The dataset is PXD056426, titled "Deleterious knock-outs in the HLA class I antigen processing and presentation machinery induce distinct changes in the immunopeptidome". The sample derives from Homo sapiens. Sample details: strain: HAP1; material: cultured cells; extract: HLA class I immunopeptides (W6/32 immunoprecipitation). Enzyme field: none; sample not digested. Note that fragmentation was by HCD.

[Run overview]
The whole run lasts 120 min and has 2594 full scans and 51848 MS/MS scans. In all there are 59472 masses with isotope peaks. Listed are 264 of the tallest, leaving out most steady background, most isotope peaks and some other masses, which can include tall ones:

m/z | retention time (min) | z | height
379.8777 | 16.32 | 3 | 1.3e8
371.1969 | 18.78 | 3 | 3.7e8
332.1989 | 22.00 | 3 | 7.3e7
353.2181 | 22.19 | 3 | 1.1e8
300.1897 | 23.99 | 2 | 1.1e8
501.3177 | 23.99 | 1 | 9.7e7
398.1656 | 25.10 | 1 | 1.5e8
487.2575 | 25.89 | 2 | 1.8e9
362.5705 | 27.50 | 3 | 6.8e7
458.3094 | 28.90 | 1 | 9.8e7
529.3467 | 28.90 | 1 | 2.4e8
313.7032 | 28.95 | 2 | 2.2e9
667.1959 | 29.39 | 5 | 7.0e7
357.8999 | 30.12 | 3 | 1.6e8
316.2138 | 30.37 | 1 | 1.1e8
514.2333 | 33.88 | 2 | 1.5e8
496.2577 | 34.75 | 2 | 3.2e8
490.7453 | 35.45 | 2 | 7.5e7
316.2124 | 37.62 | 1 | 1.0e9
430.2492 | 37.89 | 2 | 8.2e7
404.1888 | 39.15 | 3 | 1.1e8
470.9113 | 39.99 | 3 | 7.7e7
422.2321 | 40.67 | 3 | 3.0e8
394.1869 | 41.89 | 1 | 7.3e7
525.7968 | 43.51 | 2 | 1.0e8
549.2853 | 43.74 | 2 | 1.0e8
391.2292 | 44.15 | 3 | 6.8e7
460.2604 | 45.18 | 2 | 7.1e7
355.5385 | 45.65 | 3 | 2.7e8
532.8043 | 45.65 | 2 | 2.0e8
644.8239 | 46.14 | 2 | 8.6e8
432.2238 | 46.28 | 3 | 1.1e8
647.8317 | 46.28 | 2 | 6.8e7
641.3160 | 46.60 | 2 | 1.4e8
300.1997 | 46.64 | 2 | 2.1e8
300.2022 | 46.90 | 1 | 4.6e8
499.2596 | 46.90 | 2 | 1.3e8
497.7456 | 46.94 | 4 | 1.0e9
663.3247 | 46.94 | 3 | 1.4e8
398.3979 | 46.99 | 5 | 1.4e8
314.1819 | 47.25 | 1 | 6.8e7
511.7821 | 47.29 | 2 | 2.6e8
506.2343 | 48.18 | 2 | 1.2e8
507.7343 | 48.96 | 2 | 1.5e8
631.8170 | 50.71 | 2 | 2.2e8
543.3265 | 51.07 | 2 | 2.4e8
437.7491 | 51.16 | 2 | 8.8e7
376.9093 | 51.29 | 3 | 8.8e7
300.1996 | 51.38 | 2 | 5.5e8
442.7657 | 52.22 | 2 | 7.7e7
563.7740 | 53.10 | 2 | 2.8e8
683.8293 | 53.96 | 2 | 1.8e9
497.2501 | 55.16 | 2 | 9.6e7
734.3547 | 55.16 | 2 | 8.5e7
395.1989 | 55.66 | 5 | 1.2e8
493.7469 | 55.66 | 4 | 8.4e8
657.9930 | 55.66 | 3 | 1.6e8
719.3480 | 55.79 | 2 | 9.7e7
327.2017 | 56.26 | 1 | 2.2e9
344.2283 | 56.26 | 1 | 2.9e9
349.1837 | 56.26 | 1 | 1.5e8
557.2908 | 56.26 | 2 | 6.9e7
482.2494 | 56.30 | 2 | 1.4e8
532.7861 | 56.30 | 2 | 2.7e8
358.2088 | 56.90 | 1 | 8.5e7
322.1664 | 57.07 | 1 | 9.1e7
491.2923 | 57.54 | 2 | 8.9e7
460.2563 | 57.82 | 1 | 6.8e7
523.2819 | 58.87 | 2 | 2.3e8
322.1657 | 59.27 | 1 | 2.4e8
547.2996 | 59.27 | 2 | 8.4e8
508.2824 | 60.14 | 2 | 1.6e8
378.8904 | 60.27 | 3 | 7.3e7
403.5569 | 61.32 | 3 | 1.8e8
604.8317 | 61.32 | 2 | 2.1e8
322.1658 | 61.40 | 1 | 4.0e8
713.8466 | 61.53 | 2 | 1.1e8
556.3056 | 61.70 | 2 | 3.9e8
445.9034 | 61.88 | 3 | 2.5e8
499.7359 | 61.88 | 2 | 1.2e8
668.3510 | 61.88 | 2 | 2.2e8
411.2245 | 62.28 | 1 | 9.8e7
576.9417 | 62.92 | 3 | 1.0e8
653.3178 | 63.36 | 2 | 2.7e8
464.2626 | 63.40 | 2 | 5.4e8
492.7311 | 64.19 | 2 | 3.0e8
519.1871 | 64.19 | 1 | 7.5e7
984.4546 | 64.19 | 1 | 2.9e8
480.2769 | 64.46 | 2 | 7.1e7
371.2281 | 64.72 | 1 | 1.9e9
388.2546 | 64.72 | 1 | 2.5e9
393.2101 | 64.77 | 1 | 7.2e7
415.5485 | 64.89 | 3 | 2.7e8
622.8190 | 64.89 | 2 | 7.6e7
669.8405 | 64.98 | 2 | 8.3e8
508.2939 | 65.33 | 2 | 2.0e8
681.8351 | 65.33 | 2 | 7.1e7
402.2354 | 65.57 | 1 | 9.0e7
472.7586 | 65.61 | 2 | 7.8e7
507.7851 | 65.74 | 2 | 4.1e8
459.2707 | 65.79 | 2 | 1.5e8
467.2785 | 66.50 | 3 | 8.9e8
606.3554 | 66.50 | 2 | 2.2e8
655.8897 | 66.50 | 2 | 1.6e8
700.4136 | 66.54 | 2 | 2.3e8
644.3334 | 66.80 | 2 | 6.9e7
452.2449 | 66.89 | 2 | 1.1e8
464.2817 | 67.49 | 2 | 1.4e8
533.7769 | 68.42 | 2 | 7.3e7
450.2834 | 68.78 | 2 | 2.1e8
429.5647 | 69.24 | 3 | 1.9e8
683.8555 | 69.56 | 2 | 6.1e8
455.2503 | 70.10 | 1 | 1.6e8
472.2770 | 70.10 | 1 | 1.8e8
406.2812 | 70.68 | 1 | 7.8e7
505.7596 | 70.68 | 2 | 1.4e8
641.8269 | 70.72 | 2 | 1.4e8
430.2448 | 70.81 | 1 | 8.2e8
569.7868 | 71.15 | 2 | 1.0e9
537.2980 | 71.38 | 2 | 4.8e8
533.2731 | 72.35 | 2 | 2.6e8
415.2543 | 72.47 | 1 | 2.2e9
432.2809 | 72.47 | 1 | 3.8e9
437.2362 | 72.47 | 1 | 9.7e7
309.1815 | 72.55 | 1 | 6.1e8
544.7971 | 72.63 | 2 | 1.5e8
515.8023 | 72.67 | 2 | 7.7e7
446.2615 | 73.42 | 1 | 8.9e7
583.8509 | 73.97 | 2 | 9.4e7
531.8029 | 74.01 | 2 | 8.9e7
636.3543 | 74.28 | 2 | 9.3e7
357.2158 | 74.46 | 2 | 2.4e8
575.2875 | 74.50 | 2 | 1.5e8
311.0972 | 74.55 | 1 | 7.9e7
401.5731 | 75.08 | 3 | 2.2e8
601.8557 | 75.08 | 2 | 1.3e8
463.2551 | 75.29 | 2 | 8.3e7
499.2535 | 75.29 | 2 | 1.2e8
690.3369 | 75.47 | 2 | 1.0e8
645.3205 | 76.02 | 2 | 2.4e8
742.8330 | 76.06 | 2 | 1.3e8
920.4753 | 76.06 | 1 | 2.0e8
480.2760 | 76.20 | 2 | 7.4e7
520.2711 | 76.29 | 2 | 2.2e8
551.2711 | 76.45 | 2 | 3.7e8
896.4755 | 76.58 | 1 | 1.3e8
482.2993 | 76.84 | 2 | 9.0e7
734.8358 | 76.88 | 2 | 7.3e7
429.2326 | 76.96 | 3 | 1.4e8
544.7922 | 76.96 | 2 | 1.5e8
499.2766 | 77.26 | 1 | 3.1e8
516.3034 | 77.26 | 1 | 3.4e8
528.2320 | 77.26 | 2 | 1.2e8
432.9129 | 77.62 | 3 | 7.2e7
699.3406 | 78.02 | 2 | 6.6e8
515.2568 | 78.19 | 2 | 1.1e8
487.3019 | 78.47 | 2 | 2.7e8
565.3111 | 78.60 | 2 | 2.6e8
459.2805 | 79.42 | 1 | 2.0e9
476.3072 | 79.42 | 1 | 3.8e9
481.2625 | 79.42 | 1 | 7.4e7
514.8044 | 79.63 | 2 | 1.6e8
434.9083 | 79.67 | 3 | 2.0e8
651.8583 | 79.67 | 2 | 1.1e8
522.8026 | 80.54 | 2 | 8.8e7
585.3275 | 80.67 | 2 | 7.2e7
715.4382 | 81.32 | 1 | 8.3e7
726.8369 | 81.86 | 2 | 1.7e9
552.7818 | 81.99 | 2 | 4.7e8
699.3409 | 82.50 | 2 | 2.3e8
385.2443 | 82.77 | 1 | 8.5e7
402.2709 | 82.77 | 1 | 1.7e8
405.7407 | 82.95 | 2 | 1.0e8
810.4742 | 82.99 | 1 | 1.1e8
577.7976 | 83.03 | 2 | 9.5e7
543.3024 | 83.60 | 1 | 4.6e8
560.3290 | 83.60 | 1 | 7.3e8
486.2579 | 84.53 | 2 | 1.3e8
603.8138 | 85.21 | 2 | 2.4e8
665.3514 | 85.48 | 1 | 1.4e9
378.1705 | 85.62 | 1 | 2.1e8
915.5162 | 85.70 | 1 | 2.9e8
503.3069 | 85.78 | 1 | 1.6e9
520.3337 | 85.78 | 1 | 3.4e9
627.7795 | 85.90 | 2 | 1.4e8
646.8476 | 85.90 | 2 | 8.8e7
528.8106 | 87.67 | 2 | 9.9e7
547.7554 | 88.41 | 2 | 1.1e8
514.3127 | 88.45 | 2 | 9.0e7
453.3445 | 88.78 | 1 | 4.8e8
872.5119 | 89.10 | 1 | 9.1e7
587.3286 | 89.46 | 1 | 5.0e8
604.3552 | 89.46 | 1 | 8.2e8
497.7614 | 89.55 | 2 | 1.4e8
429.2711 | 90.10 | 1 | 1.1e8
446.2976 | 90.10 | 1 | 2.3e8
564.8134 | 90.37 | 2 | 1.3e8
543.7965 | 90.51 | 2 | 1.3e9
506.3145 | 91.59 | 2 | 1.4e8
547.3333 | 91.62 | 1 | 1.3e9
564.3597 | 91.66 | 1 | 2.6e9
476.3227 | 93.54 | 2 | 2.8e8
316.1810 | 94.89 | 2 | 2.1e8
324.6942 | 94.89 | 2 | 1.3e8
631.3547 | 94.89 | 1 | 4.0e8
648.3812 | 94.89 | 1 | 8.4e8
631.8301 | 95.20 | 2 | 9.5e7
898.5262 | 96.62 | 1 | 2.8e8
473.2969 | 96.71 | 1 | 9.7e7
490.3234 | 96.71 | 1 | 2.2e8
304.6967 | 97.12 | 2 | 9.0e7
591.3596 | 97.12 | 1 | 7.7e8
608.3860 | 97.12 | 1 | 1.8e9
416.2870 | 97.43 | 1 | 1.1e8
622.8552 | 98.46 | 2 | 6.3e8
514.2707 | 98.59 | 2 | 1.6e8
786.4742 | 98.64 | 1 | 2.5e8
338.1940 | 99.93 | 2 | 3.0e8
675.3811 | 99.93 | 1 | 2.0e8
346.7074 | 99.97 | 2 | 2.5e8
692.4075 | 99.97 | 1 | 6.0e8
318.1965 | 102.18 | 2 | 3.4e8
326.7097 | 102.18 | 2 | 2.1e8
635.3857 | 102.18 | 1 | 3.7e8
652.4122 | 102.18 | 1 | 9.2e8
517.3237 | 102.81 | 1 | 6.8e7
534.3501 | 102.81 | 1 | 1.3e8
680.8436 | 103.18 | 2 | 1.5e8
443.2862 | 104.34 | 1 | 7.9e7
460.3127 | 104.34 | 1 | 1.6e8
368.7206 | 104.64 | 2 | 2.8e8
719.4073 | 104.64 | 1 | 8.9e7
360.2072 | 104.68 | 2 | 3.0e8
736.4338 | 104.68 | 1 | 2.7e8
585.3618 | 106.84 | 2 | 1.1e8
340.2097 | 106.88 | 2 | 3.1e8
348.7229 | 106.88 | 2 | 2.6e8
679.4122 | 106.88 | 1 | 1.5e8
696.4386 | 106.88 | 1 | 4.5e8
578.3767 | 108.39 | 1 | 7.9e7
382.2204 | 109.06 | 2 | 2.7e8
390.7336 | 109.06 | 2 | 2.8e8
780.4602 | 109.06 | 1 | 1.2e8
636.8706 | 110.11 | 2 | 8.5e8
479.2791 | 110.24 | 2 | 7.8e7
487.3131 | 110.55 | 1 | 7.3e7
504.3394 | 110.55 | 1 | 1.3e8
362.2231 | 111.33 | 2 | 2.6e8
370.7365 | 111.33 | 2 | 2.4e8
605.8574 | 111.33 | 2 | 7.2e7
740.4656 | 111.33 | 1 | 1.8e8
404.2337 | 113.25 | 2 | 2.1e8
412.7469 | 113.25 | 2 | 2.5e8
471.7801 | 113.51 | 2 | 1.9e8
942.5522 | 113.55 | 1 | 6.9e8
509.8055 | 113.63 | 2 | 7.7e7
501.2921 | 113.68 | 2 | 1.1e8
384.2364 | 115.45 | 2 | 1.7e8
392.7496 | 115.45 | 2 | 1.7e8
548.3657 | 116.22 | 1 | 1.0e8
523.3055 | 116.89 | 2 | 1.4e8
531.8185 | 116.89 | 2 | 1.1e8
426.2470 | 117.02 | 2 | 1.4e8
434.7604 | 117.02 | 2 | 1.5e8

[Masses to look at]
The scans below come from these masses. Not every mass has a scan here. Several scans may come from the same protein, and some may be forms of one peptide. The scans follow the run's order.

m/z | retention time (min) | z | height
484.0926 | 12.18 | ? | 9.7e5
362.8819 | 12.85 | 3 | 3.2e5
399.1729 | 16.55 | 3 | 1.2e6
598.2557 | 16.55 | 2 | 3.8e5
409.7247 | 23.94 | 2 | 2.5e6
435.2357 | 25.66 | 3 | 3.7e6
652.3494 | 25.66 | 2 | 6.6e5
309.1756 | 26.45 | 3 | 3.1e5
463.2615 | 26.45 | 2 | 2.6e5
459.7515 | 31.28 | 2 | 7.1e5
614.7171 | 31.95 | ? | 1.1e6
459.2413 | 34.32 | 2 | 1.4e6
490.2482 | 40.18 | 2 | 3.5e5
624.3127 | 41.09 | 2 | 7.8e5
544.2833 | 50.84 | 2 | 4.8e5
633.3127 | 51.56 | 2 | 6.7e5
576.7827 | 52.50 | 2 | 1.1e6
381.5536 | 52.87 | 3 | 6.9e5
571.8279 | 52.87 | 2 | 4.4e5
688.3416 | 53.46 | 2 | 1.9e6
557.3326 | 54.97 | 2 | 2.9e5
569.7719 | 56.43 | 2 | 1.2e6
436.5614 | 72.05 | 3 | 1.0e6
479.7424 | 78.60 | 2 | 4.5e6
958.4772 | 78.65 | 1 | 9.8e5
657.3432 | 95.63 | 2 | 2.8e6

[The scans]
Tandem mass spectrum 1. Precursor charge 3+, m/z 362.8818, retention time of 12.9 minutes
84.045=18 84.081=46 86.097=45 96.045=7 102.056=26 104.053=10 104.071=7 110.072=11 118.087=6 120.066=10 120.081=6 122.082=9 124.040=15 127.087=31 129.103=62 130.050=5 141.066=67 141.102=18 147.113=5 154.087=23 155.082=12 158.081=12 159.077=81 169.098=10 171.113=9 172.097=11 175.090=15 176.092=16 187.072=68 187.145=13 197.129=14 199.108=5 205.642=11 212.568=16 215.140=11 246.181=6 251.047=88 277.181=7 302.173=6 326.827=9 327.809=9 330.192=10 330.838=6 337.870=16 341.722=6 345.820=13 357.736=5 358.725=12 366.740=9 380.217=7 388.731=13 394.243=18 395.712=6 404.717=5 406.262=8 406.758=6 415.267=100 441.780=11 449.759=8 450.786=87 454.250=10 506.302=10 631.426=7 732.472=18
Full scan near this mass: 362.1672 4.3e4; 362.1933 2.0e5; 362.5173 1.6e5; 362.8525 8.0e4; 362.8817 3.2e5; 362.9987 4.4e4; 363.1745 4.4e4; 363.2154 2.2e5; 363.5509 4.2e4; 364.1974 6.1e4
Assignments:
imm. E-H2O: 84.045
imm. K-NH3: 84.081
imm. L/I: 86.097
imm. E: 102.056
a2+: 159.077
b2+: 187.072
y7+++: 277.181
y6-H2O++: 357.736
y6++: 366.740
y7-H2O++: 406.262
y7-NH3++: 406.758
y7++: 415.267
y8-H2O++: 441.780
y8++: 450.786
y9-H2O++: 506.302
y5+: 631.426
y6+: 732.472
Assignment: GEAPTKRKSL
Certainty: high
From: Proliferation marker protein Ki-67 (MKI67, P46013)

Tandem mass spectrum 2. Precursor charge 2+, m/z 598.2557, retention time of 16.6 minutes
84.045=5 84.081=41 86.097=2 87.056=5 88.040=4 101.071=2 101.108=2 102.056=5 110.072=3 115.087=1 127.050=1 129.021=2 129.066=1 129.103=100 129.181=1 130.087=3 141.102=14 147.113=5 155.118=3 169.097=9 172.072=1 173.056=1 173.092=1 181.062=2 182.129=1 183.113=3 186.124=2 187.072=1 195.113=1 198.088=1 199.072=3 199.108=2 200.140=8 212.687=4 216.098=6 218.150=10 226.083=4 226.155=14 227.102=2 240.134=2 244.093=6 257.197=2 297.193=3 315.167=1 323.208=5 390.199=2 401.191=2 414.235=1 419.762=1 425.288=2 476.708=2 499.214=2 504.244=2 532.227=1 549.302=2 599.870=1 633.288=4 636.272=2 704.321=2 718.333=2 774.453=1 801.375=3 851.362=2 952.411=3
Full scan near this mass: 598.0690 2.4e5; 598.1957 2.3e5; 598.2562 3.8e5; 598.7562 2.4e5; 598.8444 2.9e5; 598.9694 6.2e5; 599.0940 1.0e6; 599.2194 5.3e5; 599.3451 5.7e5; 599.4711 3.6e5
Assignments:
imm. E-H2O: 84.045
imm. L/I: 86.097
a1+: 87.056
imm. D: 88.040
imm. Q: 101.071
imm. E: 102.056
imm. H: 110.072
a2+: 216.098
b2-H2O+: 226.083
b2+: 244.093
y8++: 476.708
y4+: 499.214
y9-H2O++: 532.227
y5+: 636.272
y7+: 851.362
y8+: 952.411
Assignment: NETSQHHDDL
Certainty: high
From: Vimentin (VIM, P08670)

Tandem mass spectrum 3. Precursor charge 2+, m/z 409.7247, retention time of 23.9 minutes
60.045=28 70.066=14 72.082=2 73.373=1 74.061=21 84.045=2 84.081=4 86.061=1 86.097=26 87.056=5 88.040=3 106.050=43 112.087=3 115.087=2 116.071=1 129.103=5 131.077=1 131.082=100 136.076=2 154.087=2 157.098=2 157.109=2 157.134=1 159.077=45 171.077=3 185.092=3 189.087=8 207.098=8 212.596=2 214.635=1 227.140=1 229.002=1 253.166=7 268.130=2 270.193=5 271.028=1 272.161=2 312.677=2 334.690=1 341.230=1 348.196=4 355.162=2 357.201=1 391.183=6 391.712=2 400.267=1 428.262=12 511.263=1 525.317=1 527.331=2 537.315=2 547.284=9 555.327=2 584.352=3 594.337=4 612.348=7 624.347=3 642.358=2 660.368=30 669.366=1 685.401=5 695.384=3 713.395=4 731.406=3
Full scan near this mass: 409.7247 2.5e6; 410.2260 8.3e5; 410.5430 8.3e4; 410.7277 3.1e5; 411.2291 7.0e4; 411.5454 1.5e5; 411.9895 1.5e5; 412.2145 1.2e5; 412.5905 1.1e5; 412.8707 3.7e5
Assignments:
a1+: 60.045
imm. P: 70.066
imm. T: 74.061
imm. L/I: 86.097
y1-H2O+: 88.040
y1+: 106.050
imm. R-NH3: 112.087
a2+: 131.082
internal-PS-CO: 157.098
b2+: 159.077
internal-PS: 185.092
y2-H2O+: 189.087
y2+: 207.098
b4++: 214.635
internal-LR: 270.193
b3+: 272.161
internal-ALR: 341.230
b7-H2O++: 348.196
b7++: 357.201
y4+: 391.183
a4+: 400.267
b4+: 428.262
b5+: 525.317
y5+: 547.284
a6+: 584.352
b6-H2O+: 594.337
b6+: 612.348
y6-H2O+: 642.358
y6+: 660.368
a7+: 685.401
b7-H2O+: 695.384
b7+: 713.395
y7+: 731.406
Assignment: SALRPSTS
Certainty: very high
From: Vimentin (VIM, P08670)

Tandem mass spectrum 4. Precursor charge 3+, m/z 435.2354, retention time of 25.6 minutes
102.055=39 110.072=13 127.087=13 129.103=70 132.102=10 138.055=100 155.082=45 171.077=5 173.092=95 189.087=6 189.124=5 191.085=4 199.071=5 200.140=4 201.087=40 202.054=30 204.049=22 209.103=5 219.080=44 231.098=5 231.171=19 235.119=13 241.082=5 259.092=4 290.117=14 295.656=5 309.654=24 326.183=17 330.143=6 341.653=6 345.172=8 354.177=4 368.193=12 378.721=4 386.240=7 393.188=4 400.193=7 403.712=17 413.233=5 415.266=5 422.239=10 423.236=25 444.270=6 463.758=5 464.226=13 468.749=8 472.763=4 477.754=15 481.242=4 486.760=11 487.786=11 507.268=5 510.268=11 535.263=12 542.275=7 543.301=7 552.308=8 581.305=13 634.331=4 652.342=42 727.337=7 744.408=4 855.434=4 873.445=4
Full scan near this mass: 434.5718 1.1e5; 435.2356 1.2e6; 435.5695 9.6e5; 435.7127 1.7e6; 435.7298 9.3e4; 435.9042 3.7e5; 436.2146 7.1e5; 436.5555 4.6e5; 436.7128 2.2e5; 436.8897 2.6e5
Assignments:
imm. E: 102.055
y1+: 132.102
a2+: 173.092
b2+: 201.087
y2+: 231.171
y9++: 444.270
y10++: 487.786
y11-H2O++: 543.301
y11++: 552.308
Assignment: AEESGGQKSAKVL
Certainty: high
From: Proliferation marker protein Ki-67 (MKI67, P46013)
Likely also present: AM(+15.99)AASPHAV [z=2] - y2+ 189.124, b2+ 219.080, b3+ 290.117, y3+ 326.183, y4+ 423.236, y5+ 510.268, y6+ 581.305, y7+ 652.342

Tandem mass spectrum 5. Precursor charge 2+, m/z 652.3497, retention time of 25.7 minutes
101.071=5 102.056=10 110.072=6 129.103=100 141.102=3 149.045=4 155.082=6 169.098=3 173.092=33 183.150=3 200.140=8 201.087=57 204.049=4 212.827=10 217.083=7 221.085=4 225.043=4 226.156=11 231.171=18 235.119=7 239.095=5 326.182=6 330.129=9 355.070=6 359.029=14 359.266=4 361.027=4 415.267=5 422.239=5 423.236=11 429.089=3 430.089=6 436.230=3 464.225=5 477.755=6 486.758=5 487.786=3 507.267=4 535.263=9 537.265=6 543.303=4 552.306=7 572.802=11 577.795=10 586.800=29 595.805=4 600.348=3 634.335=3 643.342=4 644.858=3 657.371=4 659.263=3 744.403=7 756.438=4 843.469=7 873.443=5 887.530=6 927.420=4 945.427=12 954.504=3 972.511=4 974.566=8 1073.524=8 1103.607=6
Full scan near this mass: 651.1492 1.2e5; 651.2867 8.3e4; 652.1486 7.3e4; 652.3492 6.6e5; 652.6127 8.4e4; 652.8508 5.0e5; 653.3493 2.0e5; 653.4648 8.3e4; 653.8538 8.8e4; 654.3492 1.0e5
Same neutral mass as scan 4, in a different charge state and at about the same time. Shared peaks include scan 4's b2+, y2+, y10++ and y11++.
Assignments:
imm. Q: 101.071
imm. E: 102.056
a2+: 173.092
b2+: 201.087
y2+: 231.171
b3+: 330.129
y3+: 359.266
internal-KSAK: 415.267
y10++: 487.786
b11++: 537.265
y11-H2O++: 543.303
y11++: 552.306
b12-H2O++: 577.795
b12++: 586.800
precursor-H2O++: 643.342
b7+: 659.263
y9+: 887.530
b10-H2O+: 927.420
b10+: 945.427
y10+: 974.566
b11+: 1073.524
y11+: 1103.607
Assignment: AEESGGQKSAKVL
Certainty: very high
From: Proliferation marker protein Ki-67 (MKI67, P46013)

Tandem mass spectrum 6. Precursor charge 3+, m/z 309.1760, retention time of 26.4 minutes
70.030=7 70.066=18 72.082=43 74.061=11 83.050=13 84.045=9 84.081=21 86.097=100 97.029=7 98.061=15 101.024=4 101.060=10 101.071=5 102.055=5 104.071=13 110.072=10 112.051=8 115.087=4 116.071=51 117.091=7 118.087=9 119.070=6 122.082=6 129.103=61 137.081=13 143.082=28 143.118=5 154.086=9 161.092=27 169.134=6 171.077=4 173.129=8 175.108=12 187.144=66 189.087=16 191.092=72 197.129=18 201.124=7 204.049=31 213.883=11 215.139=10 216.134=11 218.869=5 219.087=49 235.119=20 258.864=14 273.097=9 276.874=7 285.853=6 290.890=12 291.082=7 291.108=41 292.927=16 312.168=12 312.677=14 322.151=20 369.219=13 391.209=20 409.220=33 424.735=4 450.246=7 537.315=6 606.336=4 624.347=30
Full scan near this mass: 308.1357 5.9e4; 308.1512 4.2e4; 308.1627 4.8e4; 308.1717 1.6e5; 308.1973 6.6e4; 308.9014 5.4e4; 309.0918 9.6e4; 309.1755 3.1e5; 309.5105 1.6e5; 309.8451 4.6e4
Assignments:
imm. P: 70.066
imm. V: 72.082
imm. T: 74.061
imm. K-NH3: 84.081
imm. L/I: 86.097
imm. H: 110.072
y1+: 118.087
a2+: 161.092
b2-H2O+: 171.077
y2+: 175.108
b2+: 189.087
y3+: 312.168
y6++: 312.677
y7++: 369.219
y4-H2O+: 391.209
y4+: 409.220
internal-SKPH: 450.246
y5+: 537.315
y6-H2O+: 606.336
y6+: 624.347
Assignment: STLSKPHGV
Certainty: very high
From: Zinc finger protein 33A (ZNF33A, Q06730)

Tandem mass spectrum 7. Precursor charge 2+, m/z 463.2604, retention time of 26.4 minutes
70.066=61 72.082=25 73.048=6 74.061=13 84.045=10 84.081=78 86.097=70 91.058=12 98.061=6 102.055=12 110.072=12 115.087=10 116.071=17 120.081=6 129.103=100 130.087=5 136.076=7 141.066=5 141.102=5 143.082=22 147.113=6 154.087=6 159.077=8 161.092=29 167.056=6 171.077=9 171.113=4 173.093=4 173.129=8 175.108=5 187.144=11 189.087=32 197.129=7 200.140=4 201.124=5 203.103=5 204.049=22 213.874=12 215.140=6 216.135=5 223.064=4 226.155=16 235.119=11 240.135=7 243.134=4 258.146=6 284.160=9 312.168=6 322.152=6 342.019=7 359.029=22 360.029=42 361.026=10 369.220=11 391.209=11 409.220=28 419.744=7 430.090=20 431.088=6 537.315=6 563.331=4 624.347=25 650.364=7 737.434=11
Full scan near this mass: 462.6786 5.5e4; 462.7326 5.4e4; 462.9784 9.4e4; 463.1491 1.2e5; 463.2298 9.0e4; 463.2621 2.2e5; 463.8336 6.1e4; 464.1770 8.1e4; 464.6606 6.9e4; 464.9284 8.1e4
The same neutral mass as scan 6, in a different charge state and at about the same time. Recurring here: scan 6's b2+, y2+, y3+, y4+, y5+, y6+ and y7++.
Assignments:
imm. P: 70.066
imm. V: 72.082
imm. T: 74.061
imm. K-NH3: 84.081
imm. L/I: 86.097
imm. H: 110.072
a2+: 161.092
b2-H2O+: 171.077
y2+: 175.108
b2+: 189.087
b3-H2O+: 284.160
y3+: 312.168
y7++: 369.220
y4-H2O+: 391.209
y4+: 409.220
y8++: 419.744
y5+: 537.315
y6+: 624.347
y7+: 737.434
Assignment: STLSKPHGV
Certainty: very high
From: Zinc finger protein 33A (ZNF33A, Q06730)

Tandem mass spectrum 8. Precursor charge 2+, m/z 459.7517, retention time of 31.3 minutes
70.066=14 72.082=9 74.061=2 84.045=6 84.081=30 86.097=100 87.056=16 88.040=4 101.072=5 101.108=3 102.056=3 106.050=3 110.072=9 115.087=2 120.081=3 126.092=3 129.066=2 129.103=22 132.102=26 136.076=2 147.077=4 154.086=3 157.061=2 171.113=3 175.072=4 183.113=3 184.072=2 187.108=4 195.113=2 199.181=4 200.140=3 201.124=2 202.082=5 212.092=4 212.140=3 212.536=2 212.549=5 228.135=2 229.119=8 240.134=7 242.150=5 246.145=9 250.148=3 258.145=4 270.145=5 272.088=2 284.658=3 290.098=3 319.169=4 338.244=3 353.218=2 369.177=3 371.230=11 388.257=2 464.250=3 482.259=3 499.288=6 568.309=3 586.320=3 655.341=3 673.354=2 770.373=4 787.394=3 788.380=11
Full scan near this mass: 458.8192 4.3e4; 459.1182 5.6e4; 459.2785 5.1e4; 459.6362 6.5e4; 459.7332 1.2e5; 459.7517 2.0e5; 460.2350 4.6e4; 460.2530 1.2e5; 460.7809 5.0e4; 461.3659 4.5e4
Assignments:
imm. E-H2O: 84.045
imm. K-NH3: 84.081
imm. L/I: 86.097
imm. N: 87.056
imm. Q: 101.072
a1+: 101.108
imm. E: 102.056
y1+: 132.102
internal-SS-CO: 147.077
internal-SS-H2O: 157.061
internal-SS: 175.072
internal-SN-H2O: 184.072
internal-SN: 202.082
y2-H2O+: 228.135
y2-NH3+: 229.119
b2-H2O+: 240.134
internal-IQ: 242.150
y2+: 246.145
b4++: 250.148
b2+: 258.145
b5-H2O++: 284.658
b3-H2O+: 353.218
b3+: 371.230
b4-NH3+: 482.259
b4+: 499.288
b5-H2O+: 568.309
b5+: 586.320
b6-H2O+: 655.341
b6+: 673.354
b7-NH3+: 770.373
b7+: 787.394
Assignment: KEIQSSNL
Certainty: very high
From: Huntingtin-interacting protein K (HYPK, Q9NX55)

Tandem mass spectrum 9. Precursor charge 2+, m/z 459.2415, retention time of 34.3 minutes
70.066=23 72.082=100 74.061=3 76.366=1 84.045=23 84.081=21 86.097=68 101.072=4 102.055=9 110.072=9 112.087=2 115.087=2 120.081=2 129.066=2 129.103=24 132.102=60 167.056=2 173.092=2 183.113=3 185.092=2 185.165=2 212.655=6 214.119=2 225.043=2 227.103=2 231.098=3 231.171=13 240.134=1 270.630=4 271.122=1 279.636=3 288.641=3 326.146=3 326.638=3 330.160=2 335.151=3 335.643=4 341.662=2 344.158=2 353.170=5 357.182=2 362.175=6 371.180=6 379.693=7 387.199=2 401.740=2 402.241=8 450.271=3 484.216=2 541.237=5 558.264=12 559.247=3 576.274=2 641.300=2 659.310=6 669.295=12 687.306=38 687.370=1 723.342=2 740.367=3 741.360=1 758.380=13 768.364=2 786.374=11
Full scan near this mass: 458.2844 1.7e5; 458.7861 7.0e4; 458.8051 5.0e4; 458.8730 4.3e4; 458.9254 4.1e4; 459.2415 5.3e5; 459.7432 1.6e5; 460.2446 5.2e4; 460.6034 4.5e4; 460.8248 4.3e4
Assignments:
imm. V: 72.082
imm. T: 74.061
imm. E-H2O: 84.045
imm. L/I: 86.097
imm. Q: 101.072
a1+: 102.055
imm. R-NH3: 112.087
y1+: 132.102
b2+: 231.098
y2+: 231.171
b5-H2O++: 271.122
b6-H2O++: 335.151
b6-NH3++: 335.643
b6++: 344.158
b3+: 387.199
b4-H2O+: 484.216
b5-H2O+: 541.237
b5+: 559.247
a6+: 659.310
b6-H2O+: 669.295
b6+: 687.306
a7+: 758.380
b7-H2O+: 768.364
b7+: 786.374
Assignment: ETRDGQVI
Certainty: high
Competing matches: ETRDGQVL [very low]
From: Vimentin (VIM, P08670) (or a close relative)

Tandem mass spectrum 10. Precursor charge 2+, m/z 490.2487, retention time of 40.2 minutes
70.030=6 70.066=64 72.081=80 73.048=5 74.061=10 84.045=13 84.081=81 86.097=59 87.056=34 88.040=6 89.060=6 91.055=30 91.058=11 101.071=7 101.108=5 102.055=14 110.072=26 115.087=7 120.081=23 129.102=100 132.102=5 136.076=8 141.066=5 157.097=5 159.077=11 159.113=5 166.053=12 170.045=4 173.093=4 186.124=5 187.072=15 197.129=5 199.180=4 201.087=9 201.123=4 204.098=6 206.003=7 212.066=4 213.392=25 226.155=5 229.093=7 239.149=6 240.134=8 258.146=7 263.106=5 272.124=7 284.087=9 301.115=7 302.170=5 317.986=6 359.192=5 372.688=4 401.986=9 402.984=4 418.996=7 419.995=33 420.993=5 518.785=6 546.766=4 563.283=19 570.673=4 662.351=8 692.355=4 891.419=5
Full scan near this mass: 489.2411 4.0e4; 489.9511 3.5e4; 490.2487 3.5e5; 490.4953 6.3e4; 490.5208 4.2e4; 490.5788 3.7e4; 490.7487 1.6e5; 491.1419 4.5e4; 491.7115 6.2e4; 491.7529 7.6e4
Assignments:
imm. V: 72.081
imm. T: 74.061
imm. E-H2O: 84.045
imm. K-NH3: 84.081
imm. N: 87.056
a1+: 101.108
imm. E: 102.055
imm. F: 120.081
y2-NH3+: 187.072
y2+: 204.098
b2-H2O+: 240.134
b2+: 258.146
y3-NH3+: 301.115
b3+: 359.192
b5+: 563.283
b6+: 662.351
Assignment: KETFGVNNA
Certainty: very high
From: Eukaryotic translation initiation factor 3 subunit J (EIF3J, O75822)

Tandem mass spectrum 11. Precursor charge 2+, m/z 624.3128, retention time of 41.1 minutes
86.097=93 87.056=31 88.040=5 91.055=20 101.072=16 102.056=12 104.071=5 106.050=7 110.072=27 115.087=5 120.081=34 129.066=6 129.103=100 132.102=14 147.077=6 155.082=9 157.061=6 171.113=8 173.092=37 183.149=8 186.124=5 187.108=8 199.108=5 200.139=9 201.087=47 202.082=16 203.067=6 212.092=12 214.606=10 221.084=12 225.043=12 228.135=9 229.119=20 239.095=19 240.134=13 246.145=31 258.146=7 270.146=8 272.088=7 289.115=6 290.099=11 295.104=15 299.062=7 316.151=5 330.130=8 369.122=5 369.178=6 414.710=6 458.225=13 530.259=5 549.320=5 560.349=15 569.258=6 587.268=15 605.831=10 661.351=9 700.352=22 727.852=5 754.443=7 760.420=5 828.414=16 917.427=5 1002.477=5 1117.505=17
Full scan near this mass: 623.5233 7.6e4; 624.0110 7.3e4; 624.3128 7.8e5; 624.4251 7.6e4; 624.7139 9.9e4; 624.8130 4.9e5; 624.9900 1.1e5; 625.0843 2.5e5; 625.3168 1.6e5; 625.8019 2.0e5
Relative to scan 8, the neutral mass is about 329.12 Da heavier. Shared peaks include scan 8's y1+ and y2+. Shifted by that mass, divided by the ion's charge: that scan's b2+ to 587.268 (b5+ here), b3+ to 700.352 (b6+ here), b4+ to 828.414 (b7+ here), b4++ to 414.710 (b7++ here), b6+ to 1002.477 (b9+ here).
Assignments:
imm. L/I: 86.097
imm. N: 87.056
imm. Q: 101.072
imm. E: 102.056
y1+: 132.102
a2+: 173.092
b2+: 201.087
y2-H2O+: 228.135
y2-NH3+: 229.119
y2+: 246.145
internal-SSN: 289.115
y3-NH3+: 316.151
b3+: 330.130
b7++: 414.710
b4+: 458.225
y5-H2O+: 530.259
b5-H2O+: 569.258
b5+: 587.268
y6+: 661.351
b6+: 700.352
b7+: 828.414
b9+: 1002.477
Assignment: AEEKEIQSSNL
Certainty: very high
From: Huntingtin-interacting protein K (HYPK, Q9NX55)

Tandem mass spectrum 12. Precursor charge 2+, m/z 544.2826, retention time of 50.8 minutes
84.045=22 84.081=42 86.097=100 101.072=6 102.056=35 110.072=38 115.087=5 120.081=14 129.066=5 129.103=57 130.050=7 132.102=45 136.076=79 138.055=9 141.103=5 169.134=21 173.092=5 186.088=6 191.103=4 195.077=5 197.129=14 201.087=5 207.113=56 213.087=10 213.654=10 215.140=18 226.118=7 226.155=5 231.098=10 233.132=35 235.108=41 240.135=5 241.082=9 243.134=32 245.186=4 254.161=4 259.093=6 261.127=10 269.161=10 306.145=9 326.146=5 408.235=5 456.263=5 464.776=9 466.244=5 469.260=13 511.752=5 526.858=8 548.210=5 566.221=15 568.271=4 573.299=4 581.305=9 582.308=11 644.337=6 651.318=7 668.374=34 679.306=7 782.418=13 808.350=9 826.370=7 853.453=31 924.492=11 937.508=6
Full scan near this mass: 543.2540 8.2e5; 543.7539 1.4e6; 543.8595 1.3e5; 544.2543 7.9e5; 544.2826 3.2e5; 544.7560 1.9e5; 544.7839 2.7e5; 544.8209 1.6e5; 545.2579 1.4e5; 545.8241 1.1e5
Assignments:
imm. L/I: 86.097
y1+: 132.102
imm. Y: 136.076
internal-AN: 186.088
a2+: 207.113
internal-PD: 213.087
b2+: 235.108
internal-PR: 254.161
b3+: 306.145
internal-PRPD: 466.244
y6+: 668.374
y7+: 782.418
y8+: 853.453
y9+: 924.492
Assignment: YAANPRPDAL
Certainty: high
From: Insulin gene enhancer protein ISL-1 (ISL1, P61371) (or a close relative)

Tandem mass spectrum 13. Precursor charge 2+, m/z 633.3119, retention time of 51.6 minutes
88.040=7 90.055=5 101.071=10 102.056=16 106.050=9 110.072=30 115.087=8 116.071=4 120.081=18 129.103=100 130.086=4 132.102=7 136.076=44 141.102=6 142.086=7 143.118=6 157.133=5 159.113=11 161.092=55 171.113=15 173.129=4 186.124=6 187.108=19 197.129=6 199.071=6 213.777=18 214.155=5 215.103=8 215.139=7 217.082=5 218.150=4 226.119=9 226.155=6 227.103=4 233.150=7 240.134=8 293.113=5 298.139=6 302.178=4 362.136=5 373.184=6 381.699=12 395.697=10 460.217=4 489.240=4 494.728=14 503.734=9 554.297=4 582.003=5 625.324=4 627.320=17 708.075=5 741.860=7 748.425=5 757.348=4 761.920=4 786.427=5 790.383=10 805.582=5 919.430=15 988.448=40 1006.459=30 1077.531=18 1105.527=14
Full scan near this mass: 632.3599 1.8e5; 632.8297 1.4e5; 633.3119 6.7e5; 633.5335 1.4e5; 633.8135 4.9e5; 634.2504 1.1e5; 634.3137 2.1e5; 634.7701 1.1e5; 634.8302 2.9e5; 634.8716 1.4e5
Assignments:
a1+: 88.040
y1+: 90.055
imm. Q: 101.071
imm. E: 102.056
imm. Y: 136.076
y2+: 161.092
a2+: 187.108
b2+: 215.103
b6++: 395.697
b7++: 460.217
b8-H2O++: 494.728
b8++: 503.734
b5+: 627.320
b6+: 790.383
b7+: 919.430
b8-H2O+: 988.448
b8+: 1006.459
a9+: 1077.531
b9+: 1105.527
Assignment: DVRQQYESVAA
Certainty: very high
From: Vimentin (VIM, P08670)

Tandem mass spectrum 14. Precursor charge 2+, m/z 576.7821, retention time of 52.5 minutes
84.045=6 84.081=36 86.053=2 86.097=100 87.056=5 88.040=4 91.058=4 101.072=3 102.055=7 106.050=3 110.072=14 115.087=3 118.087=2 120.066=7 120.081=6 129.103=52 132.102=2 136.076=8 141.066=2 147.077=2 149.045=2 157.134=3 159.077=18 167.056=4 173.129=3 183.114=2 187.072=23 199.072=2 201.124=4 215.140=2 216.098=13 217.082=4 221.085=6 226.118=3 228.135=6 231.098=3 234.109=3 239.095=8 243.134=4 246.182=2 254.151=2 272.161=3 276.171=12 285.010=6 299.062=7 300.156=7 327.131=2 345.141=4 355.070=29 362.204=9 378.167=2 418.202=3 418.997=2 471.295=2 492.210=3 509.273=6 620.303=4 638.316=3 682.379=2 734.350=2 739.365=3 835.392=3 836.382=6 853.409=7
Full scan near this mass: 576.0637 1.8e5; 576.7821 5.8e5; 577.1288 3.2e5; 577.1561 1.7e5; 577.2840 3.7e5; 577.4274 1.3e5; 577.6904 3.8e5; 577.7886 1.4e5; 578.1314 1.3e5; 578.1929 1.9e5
Assignments:
imm. E-H2O: 84.045
imm. K-NH3: 84.081
imm. L/I: 86.097
imm. N: 87.056
a1+: 88.040
y1-H2O+: 102.055
y1+: 120.066
imm. F: 120.081
a2+: 159.077
b2+: 187.072
y2-H2O+: 216.098
y2-NH3+: 217.082
internal-IN: 228.135
internal-TE: 231.098
y2+: 234.109
a3+: 272.161
internal-FK: 276.171
b3+: 300.156
internal-NTE-H2O: 327.131
internal-NTE: 345.141
y3+: 362.204
internal-TEF: 378.167
y7-H2O++: 418.202
internal-NTEF: 492.210
y4+: 509.273
y5-H2O+: 620.303
y5+: 638.316
y6+: 739.365
y7-H2O+: 835.392
y7-NH3+: 836.382
y7+: 853.409
Assignment: DAINTEFKNT
Certainty: very high
From: Vimentin (VIM, P08670)

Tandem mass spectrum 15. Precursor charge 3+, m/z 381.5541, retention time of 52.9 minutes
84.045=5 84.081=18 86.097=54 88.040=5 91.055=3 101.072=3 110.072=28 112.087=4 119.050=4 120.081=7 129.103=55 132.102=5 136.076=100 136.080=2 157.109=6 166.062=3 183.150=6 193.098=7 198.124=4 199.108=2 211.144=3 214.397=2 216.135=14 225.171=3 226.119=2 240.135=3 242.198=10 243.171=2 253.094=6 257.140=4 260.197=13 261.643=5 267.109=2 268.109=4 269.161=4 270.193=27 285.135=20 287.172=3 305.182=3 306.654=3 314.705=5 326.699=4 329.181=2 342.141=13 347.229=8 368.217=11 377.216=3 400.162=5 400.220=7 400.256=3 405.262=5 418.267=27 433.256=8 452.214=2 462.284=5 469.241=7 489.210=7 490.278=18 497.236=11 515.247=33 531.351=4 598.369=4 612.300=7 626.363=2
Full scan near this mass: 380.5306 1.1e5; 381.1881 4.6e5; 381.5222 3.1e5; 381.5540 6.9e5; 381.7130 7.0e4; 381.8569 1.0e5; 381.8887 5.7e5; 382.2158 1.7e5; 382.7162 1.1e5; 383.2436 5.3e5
Assignments:
imm. E-H2O: 84.045
imm. K-NH3: 84.081
imm. L/I: 86.097
imm. D: 88.040
y1+: 132.102
b2-H2O+: 240.135
y2-NH3+: 243.171
y2+: 260.197
internal-ASK-H2O: 269.161
internal-ASK: 287.172
b6++: 306.654
y6++: 314.705
b3+: 329.181
y3+: 347.229
b4+: 400.220
y4-H2O+: 400.256
y4+: 418.267
b5-H2O+: 497.236
b5+: 515.247
y5+: 531.351
b6+: 612.300
Assignment: KEAADPLASKL
Certainty: very high
From: Coatomer subunit beta (COPB1, P53618)

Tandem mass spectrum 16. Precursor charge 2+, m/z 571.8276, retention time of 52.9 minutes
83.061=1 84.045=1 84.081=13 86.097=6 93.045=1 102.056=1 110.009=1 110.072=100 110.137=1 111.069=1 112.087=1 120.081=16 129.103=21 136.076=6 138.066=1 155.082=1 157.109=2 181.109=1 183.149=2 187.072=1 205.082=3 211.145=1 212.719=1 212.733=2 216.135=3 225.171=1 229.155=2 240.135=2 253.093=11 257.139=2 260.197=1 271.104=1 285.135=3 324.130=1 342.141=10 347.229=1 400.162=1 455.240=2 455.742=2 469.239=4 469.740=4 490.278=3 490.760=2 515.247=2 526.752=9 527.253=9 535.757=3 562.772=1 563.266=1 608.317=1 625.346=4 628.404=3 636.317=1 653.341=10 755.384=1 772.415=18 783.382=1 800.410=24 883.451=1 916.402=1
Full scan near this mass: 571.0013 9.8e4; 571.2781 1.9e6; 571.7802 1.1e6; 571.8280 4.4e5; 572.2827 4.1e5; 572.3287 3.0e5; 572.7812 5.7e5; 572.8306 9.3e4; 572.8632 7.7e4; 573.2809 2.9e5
Same neutral mass as scan 15, in a different charge state and at about the same time. The peaks in common include that scan's b5+, y2+ and y3+.
Assignments:
imm. E-H2O: 84.045
imm. K-NH3: 84.081
imm. L/I: 86.097
imm. E: 102.056
b2-H2O+: 240.135
y2+: 260.197
y3+: 347.229
b5+: 515.247
y6+: 628.404
b9+: 883.451
Assignment: KEAADPLASKL
Certainty: high
From: Coatomer subunit beta (COPB1, P53618)
Likely also present: RLYGYFHDA [z=2] - y2+ 205.082, y3+ 342.141, b4+ 490.278, b5+ 653.341, b6+ 800.410

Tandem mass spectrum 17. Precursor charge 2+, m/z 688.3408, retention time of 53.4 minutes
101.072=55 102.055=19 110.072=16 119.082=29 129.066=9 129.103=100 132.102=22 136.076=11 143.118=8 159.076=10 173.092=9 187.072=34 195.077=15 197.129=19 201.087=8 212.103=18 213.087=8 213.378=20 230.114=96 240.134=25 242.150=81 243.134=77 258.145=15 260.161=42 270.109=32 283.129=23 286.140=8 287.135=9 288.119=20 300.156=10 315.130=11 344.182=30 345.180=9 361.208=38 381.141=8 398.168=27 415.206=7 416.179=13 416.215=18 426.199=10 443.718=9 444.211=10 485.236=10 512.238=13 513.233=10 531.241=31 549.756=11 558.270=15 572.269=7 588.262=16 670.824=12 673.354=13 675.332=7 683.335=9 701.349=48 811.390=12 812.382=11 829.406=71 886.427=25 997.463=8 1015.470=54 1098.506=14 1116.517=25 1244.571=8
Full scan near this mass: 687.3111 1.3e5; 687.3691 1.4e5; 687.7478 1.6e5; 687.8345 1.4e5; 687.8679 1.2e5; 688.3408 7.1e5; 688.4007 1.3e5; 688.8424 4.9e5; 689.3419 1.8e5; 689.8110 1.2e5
Assignments:
imm. Q: 101.072
imm. E: 102.055
y1+: 132.102
internal-SA: 159.076
internal-AD: 187.072
internal-TQ-H2O: 212.103
internal-TQ: 230.114
b2-H2O+: 240.134
y2-H2O+: 242.150
y2-NH3+: 243.134
b2+: 258.145
y2+: 260.161
internal-ESA-H2O: 270.109
internal-DGL: 286.140
internal-ESA: 288.119
internal-QGE: 315.130
y3-NH3+: 344.182
b3+: 345.180
y3+: 361.208
b8++: 415.206
internal-QGET: 416.179
b4+: 416.215
b9++: 443.718
b5-H2O+: 513.233
b5+: 531.241
b11-H2O++: 549.756
b6+: 588.262
a7+: 673.354
y6+: 675.332
b7-H2O+: 683.335
b7+: 701.349
b8-H2O+: 811.390
b8-NH3+: 812.382
b8+: 829.406
b9+: 886.427
b10-H2O+: 997.463
b10+: 1015.470
b11-H2O+: 1098.506
b11+: 1116.517
b12+: 1244.571
Assignment: KESADGLQGETQL
Certainty: very high
From: Proliferation marker protein Ki-67 (MKI67, P46013)

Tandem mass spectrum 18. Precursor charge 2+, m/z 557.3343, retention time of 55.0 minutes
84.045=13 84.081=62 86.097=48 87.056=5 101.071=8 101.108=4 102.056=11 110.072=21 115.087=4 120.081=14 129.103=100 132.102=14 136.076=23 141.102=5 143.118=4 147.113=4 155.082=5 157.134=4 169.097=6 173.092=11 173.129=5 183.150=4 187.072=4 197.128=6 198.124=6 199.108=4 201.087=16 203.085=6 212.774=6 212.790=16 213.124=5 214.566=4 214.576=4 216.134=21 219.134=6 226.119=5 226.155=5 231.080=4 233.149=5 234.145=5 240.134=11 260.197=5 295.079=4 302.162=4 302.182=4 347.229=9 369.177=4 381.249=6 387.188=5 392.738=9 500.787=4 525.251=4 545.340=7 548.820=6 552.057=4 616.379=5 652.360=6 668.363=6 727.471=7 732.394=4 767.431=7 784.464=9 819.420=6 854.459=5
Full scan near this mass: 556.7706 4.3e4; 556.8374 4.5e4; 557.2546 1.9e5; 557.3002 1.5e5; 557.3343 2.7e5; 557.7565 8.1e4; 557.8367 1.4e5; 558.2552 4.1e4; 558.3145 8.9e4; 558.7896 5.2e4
Assignments:
imm. E-H2O: 84.045
imm. K-NH3: 84.081
imm. L/I: 86.097
a1+: 101.108
imm. E: 102.056
y1+: 132.102
b2-H2O+: 240.134
y2+: 260.197
y3+: 347.229
b3-H2O+: 369.177
internal-PLAV: 381.249
b3+: 387.188
precursor-NH3++: 548.820
b6+: 668.363
y7+: 727.471
b7+: 767.431
b8+: 854.459
Assignment: KEEPLAVSKL
Certainty: very high
From: Proliferation marker protein Ki-67 (MKI67, P46013)

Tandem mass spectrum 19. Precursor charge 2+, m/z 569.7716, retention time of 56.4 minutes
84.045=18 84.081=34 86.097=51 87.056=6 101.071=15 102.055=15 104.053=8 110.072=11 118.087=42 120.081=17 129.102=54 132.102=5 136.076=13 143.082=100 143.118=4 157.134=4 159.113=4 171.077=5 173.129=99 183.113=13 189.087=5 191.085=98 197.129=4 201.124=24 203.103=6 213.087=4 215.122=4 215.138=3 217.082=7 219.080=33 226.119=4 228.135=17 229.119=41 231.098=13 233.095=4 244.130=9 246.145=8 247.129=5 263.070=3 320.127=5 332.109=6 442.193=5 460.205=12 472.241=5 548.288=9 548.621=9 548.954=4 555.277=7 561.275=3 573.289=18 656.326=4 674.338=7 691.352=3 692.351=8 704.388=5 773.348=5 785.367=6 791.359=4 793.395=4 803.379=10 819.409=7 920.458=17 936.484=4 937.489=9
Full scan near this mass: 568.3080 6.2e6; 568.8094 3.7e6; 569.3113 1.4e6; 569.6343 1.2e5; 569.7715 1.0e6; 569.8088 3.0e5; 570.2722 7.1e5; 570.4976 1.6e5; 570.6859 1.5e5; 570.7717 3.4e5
Assignments:
imm. E-H2O: 84.045
imm. K-NH3: 84.081
imm. L/I: 86.097
imm. E: 102.055
imm. M: 104.053
y1+: 118.087
a2+: 191.085
b2+: 219.080
y2-H2O+: 229.119
y2+: 247.129
b3+: 320.127
internal-TDD: 332.109
internal-TDDK: 460.205
internal-DDKI: 472.241
y6+: 704.388
b7-H2O+: 773.348
b7+: 791.359
y7+: 819.409
y8+: 920.458
Assignment: SMTDDKITEV
Certainty: very high
From: Proliferation marker protein Ki-67 (MKI67, P46013)

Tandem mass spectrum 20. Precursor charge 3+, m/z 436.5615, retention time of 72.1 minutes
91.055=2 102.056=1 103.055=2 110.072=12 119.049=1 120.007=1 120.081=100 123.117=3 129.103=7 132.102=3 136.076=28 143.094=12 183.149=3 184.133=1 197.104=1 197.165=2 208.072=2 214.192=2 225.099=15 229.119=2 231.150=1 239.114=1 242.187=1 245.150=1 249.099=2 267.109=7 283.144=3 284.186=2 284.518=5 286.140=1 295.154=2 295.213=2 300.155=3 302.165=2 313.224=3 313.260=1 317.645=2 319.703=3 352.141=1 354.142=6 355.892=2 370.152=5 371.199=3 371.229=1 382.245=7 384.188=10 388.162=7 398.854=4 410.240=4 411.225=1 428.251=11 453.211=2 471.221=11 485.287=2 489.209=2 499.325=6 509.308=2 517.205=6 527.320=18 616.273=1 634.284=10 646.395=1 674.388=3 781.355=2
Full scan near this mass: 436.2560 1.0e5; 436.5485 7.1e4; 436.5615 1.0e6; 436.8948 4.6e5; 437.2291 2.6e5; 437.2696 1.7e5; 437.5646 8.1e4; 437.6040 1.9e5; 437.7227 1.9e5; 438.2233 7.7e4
Assignments:
imm. E: 102.056
imm. H: 110.072
imm. F: 120.081
imm. Y: 136.076
internal-SH-CO: 197.104
a2+: 214.192
internal-SH: 225.099
y2-H2O+: 229.119
internal-HE-CO: 239.114
b2+: 242.187
internal-HE-H2O: 249.099
internal-HE: 267.109
internal-ADV: 286.140
b3-H2O+: 295.213
internal-LAD: 300.155
b3+: 313.224
y5++: 317.645
internal-SHE: 354.142
internal-YSH-H2O: 370.152
y3+: 384.188
internal-YSH: 388.162
b4-H2O+: 410.240
b4-NH3+: 411.225
b4+: 428.251
y4-H2O+: 453.211
y4+: 471.221
a5+: 499.325
b5-H2O+: 509.308
internal-YSHE: 517.205
b5+: 527.320
y5-H2O+: 616.273
y5+: 634.284
a6+: 646.395
b6+: 674.388
y6+: 781.355
Assignment: KLADVFYSHEV
Certainty: very high
From: UDP-glucose:glycoprotein glucosyltransferase 2 (UGGT2, Q9NYU1)

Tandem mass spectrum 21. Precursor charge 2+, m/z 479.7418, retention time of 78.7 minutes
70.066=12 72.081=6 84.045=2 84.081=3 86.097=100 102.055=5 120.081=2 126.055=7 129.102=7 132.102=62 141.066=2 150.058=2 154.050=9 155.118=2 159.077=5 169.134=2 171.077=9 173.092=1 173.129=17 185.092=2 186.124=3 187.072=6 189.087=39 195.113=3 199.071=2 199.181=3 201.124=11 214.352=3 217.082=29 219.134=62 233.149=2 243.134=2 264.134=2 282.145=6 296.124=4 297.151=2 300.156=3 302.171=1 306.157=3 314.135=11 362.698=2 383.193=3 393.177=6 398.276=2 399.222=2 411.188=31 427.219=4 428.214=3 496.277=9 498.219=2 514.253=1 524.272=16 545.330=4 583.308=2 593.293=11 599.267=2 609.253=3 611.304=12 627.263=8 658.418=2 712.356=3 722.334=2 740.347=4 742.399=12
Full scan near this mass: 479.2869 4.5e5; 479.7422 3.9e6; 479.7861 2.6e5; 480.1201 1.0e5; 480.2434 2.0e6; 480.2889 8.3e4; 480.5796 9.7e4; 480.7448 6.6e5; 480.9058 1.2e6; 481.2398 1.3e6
Assignments:
imm. P: 70.066
imm. E-H2O: 84.045
imm. L/I: 86.097
imm. E: 102.055
y1+: 132.102
internal-PS: 185.092
a2+: 189.087
internal-PP: 195.113
b2-H2O+: 199.071
y2-H2O+: 201.124
b2+: 217.082
y2+: 219.134
internal-EI: 243.134
internal-PPS-H2O: 264.134
internal-PPS: 282.145
b3-H2O+: 296.124
b3+: 314.135
a4+: 383.193
b4-H2O+: 393.177
b4+: 411.188
internal-PSEI: 427.219
b5+: 498.219
internal-PSEIS: 514.253
internal-PPSEI: 524.272
a6+: 599.267
b6-H2O+: 609.253
internal-PPSEIS: 611.304
b6+: 627.263
a7+: 712.356
b7-H2O+: 722.334
b7+: 740.347
y7+: 742.399
Assignment: SEPPSEISL
Certainty: very high
From: Coatomer subunit beta (COPB1, P53618)

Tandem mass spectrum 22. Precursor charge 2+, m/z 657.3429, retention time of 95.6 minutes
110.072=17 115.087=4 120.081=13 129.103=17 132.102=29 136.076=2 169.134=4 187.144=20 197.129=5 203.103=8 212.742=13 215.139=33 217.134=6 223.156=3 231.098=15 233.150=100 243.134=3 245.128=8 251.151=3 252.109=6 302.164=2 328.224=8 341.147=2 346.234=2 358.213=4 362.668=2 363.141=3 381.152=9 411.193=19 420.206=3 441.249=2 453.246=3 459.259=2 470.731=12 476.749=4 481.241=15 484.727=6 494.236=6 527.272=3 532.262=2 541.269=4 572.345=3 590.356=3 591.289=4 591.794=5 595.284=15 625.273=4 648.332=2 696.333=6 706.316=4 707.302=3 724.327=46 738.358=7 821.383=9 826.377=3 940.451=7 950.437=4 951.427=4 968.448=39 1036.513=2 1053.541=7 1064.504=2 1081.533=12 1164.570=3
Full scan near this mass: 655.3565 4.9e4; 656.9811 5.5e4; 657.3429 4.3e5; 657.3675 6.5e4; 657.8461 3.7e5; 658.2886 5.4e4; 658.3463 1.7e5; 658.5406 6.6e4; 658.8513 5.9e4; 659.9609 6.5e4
Assignments:
imm. H: 110.072
imm. F: 120.081
y1+: 132.102
a2+: 203.103
y2-H2O+: 215.139
internal-PF-CO: 217.134
internal-IH-CO: 223.156
b2+: 231.098
y2+: 233.150
internal-EI: 243.134
internal-PF: 245.128
internal-IH: 251.151
internal-HN: 252.109
y3-H2O+: 328.224
internal-NEP: 341.147
y3+: 346.234
internal-PFL: 358.213
b6++: 362.668
internal-HNE-H2O: 363.141
internal-HNE: 381.152
b7++: 411.193
a4+: 453.246
internal-PFLT: 459.259
y8-H2O++: 476.749
b4+: 481.241
b8++: 484.727
internal-EIHN: 494.236
b9-H2O++: 532.262
b9++: 541.269
y5-H2O+: 572.345
y5+: 590.356
b10++: 591.794
b5+: 595.284
precursor-H2O++: 648.332
a6+: 696.333
b6-H2O+: 706.316
b6-NH3+: 707.302
b6+: 724.327
b7+: 821.383
a8+: 940.451
b8-H2O+: 950.437
b8-NH3+: 951.427
b8+: 968.448
a9+: 1053.541
b9-NH3+: 1064.504
b9+: 1081.533
b10-H2O+: 1164.570
Assignment: TEIHNEPFLTL
Certainty: very high
From: Proliferation marker protein Ki-67 (MKI67, P46013)

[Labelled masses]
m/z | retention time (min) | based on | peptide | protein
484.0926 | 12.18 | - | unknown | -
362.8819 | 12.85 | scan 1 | GEAPTKRKSL | MKI67
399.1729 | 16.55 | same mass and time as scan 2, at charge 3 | NETSQHHDDL | VIM
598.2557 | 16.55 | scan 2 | NETSQHHDDL | VIM
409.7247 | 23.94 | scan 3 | SALRPSTS | VIM
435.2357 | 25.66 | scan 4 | AEESGGQKSAKVL | MKI67
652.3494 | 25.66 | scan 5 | AEESGGQKSAKVL | MKI67
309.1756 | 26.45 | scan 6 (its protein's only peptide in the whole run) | STLSKPHGV | ZNF33A (rests on one peptide)
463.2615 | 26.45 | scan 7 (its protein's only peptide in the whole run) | STLSKPHGV | ZNF33A (rests on one peptide)
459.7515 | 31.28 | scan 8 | KEIQSSNL | HYPK
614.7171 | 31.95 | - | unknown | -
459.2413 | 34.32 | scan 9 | ETRDGQVI | VIM (or a close relative)
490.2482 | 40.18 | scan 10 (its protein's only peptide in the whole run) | KETFGVNNA | EIF3J (rests on one peptide)
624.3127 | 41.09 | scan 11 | AEEKEIQSSNL | HYPK
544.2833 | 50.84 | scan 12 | YAANPRPDAL | ISL1 (or a close relative)
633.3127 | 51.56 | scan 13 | DVRQQYESVAA | VIM
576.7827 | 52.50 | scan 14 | DAINTEFKNT | VIM
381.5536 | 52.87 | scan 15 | KEAADPLASKL | COPB1
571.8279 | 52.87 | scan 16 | KEAADPLASKL | COPB1
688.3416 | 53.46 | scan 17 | KESADGLQGETQL | MKI67
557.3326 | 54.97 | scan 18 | KEEPLAVSKL | MKI67
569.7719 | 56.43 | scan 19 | SMTDDKITEV | MKI67
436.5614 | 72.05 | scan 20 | KLADVFYSHEV | UGGT2
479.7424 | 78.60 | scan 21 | SEPPSEISL | COPB1
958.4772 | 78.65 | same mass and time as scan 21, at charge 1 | SEPPSEISL | COPB1
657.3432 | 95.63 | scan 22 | TEIHNEPFLTL | MKI67

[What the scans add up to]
- Scans 1, 4, 5, 17, 18, 19 and 22: 6 peptides of Proliferation marker protein Ki-67 (MKI67, P46013). These scans cover residues 274-286, 437-447, 530-539, 1970-1979, 2492-2501 and 3170-3182 of its 3256 residues.
- Scans 2, 3, 9, 13 and 14: 5 peptides of Vimentin (VIM, P08670). These scans cover residues 42-49, 90-99, 271-281 and 448-465 of its 466 residues. 1 of the peptides could also come from a close relative.
- Scans 8 and 11: 2 peptides of Huntingtin-interacting protein K (HYPK, Q9NX55). These scans cover residues 42-52 of its 121 residues.
- Scans 15, 16 and 21: 2 peptides of Coatomer subunit beta (COPB1, P53618). These scans cover residues 18-26 and 703-713 of its 953 residues.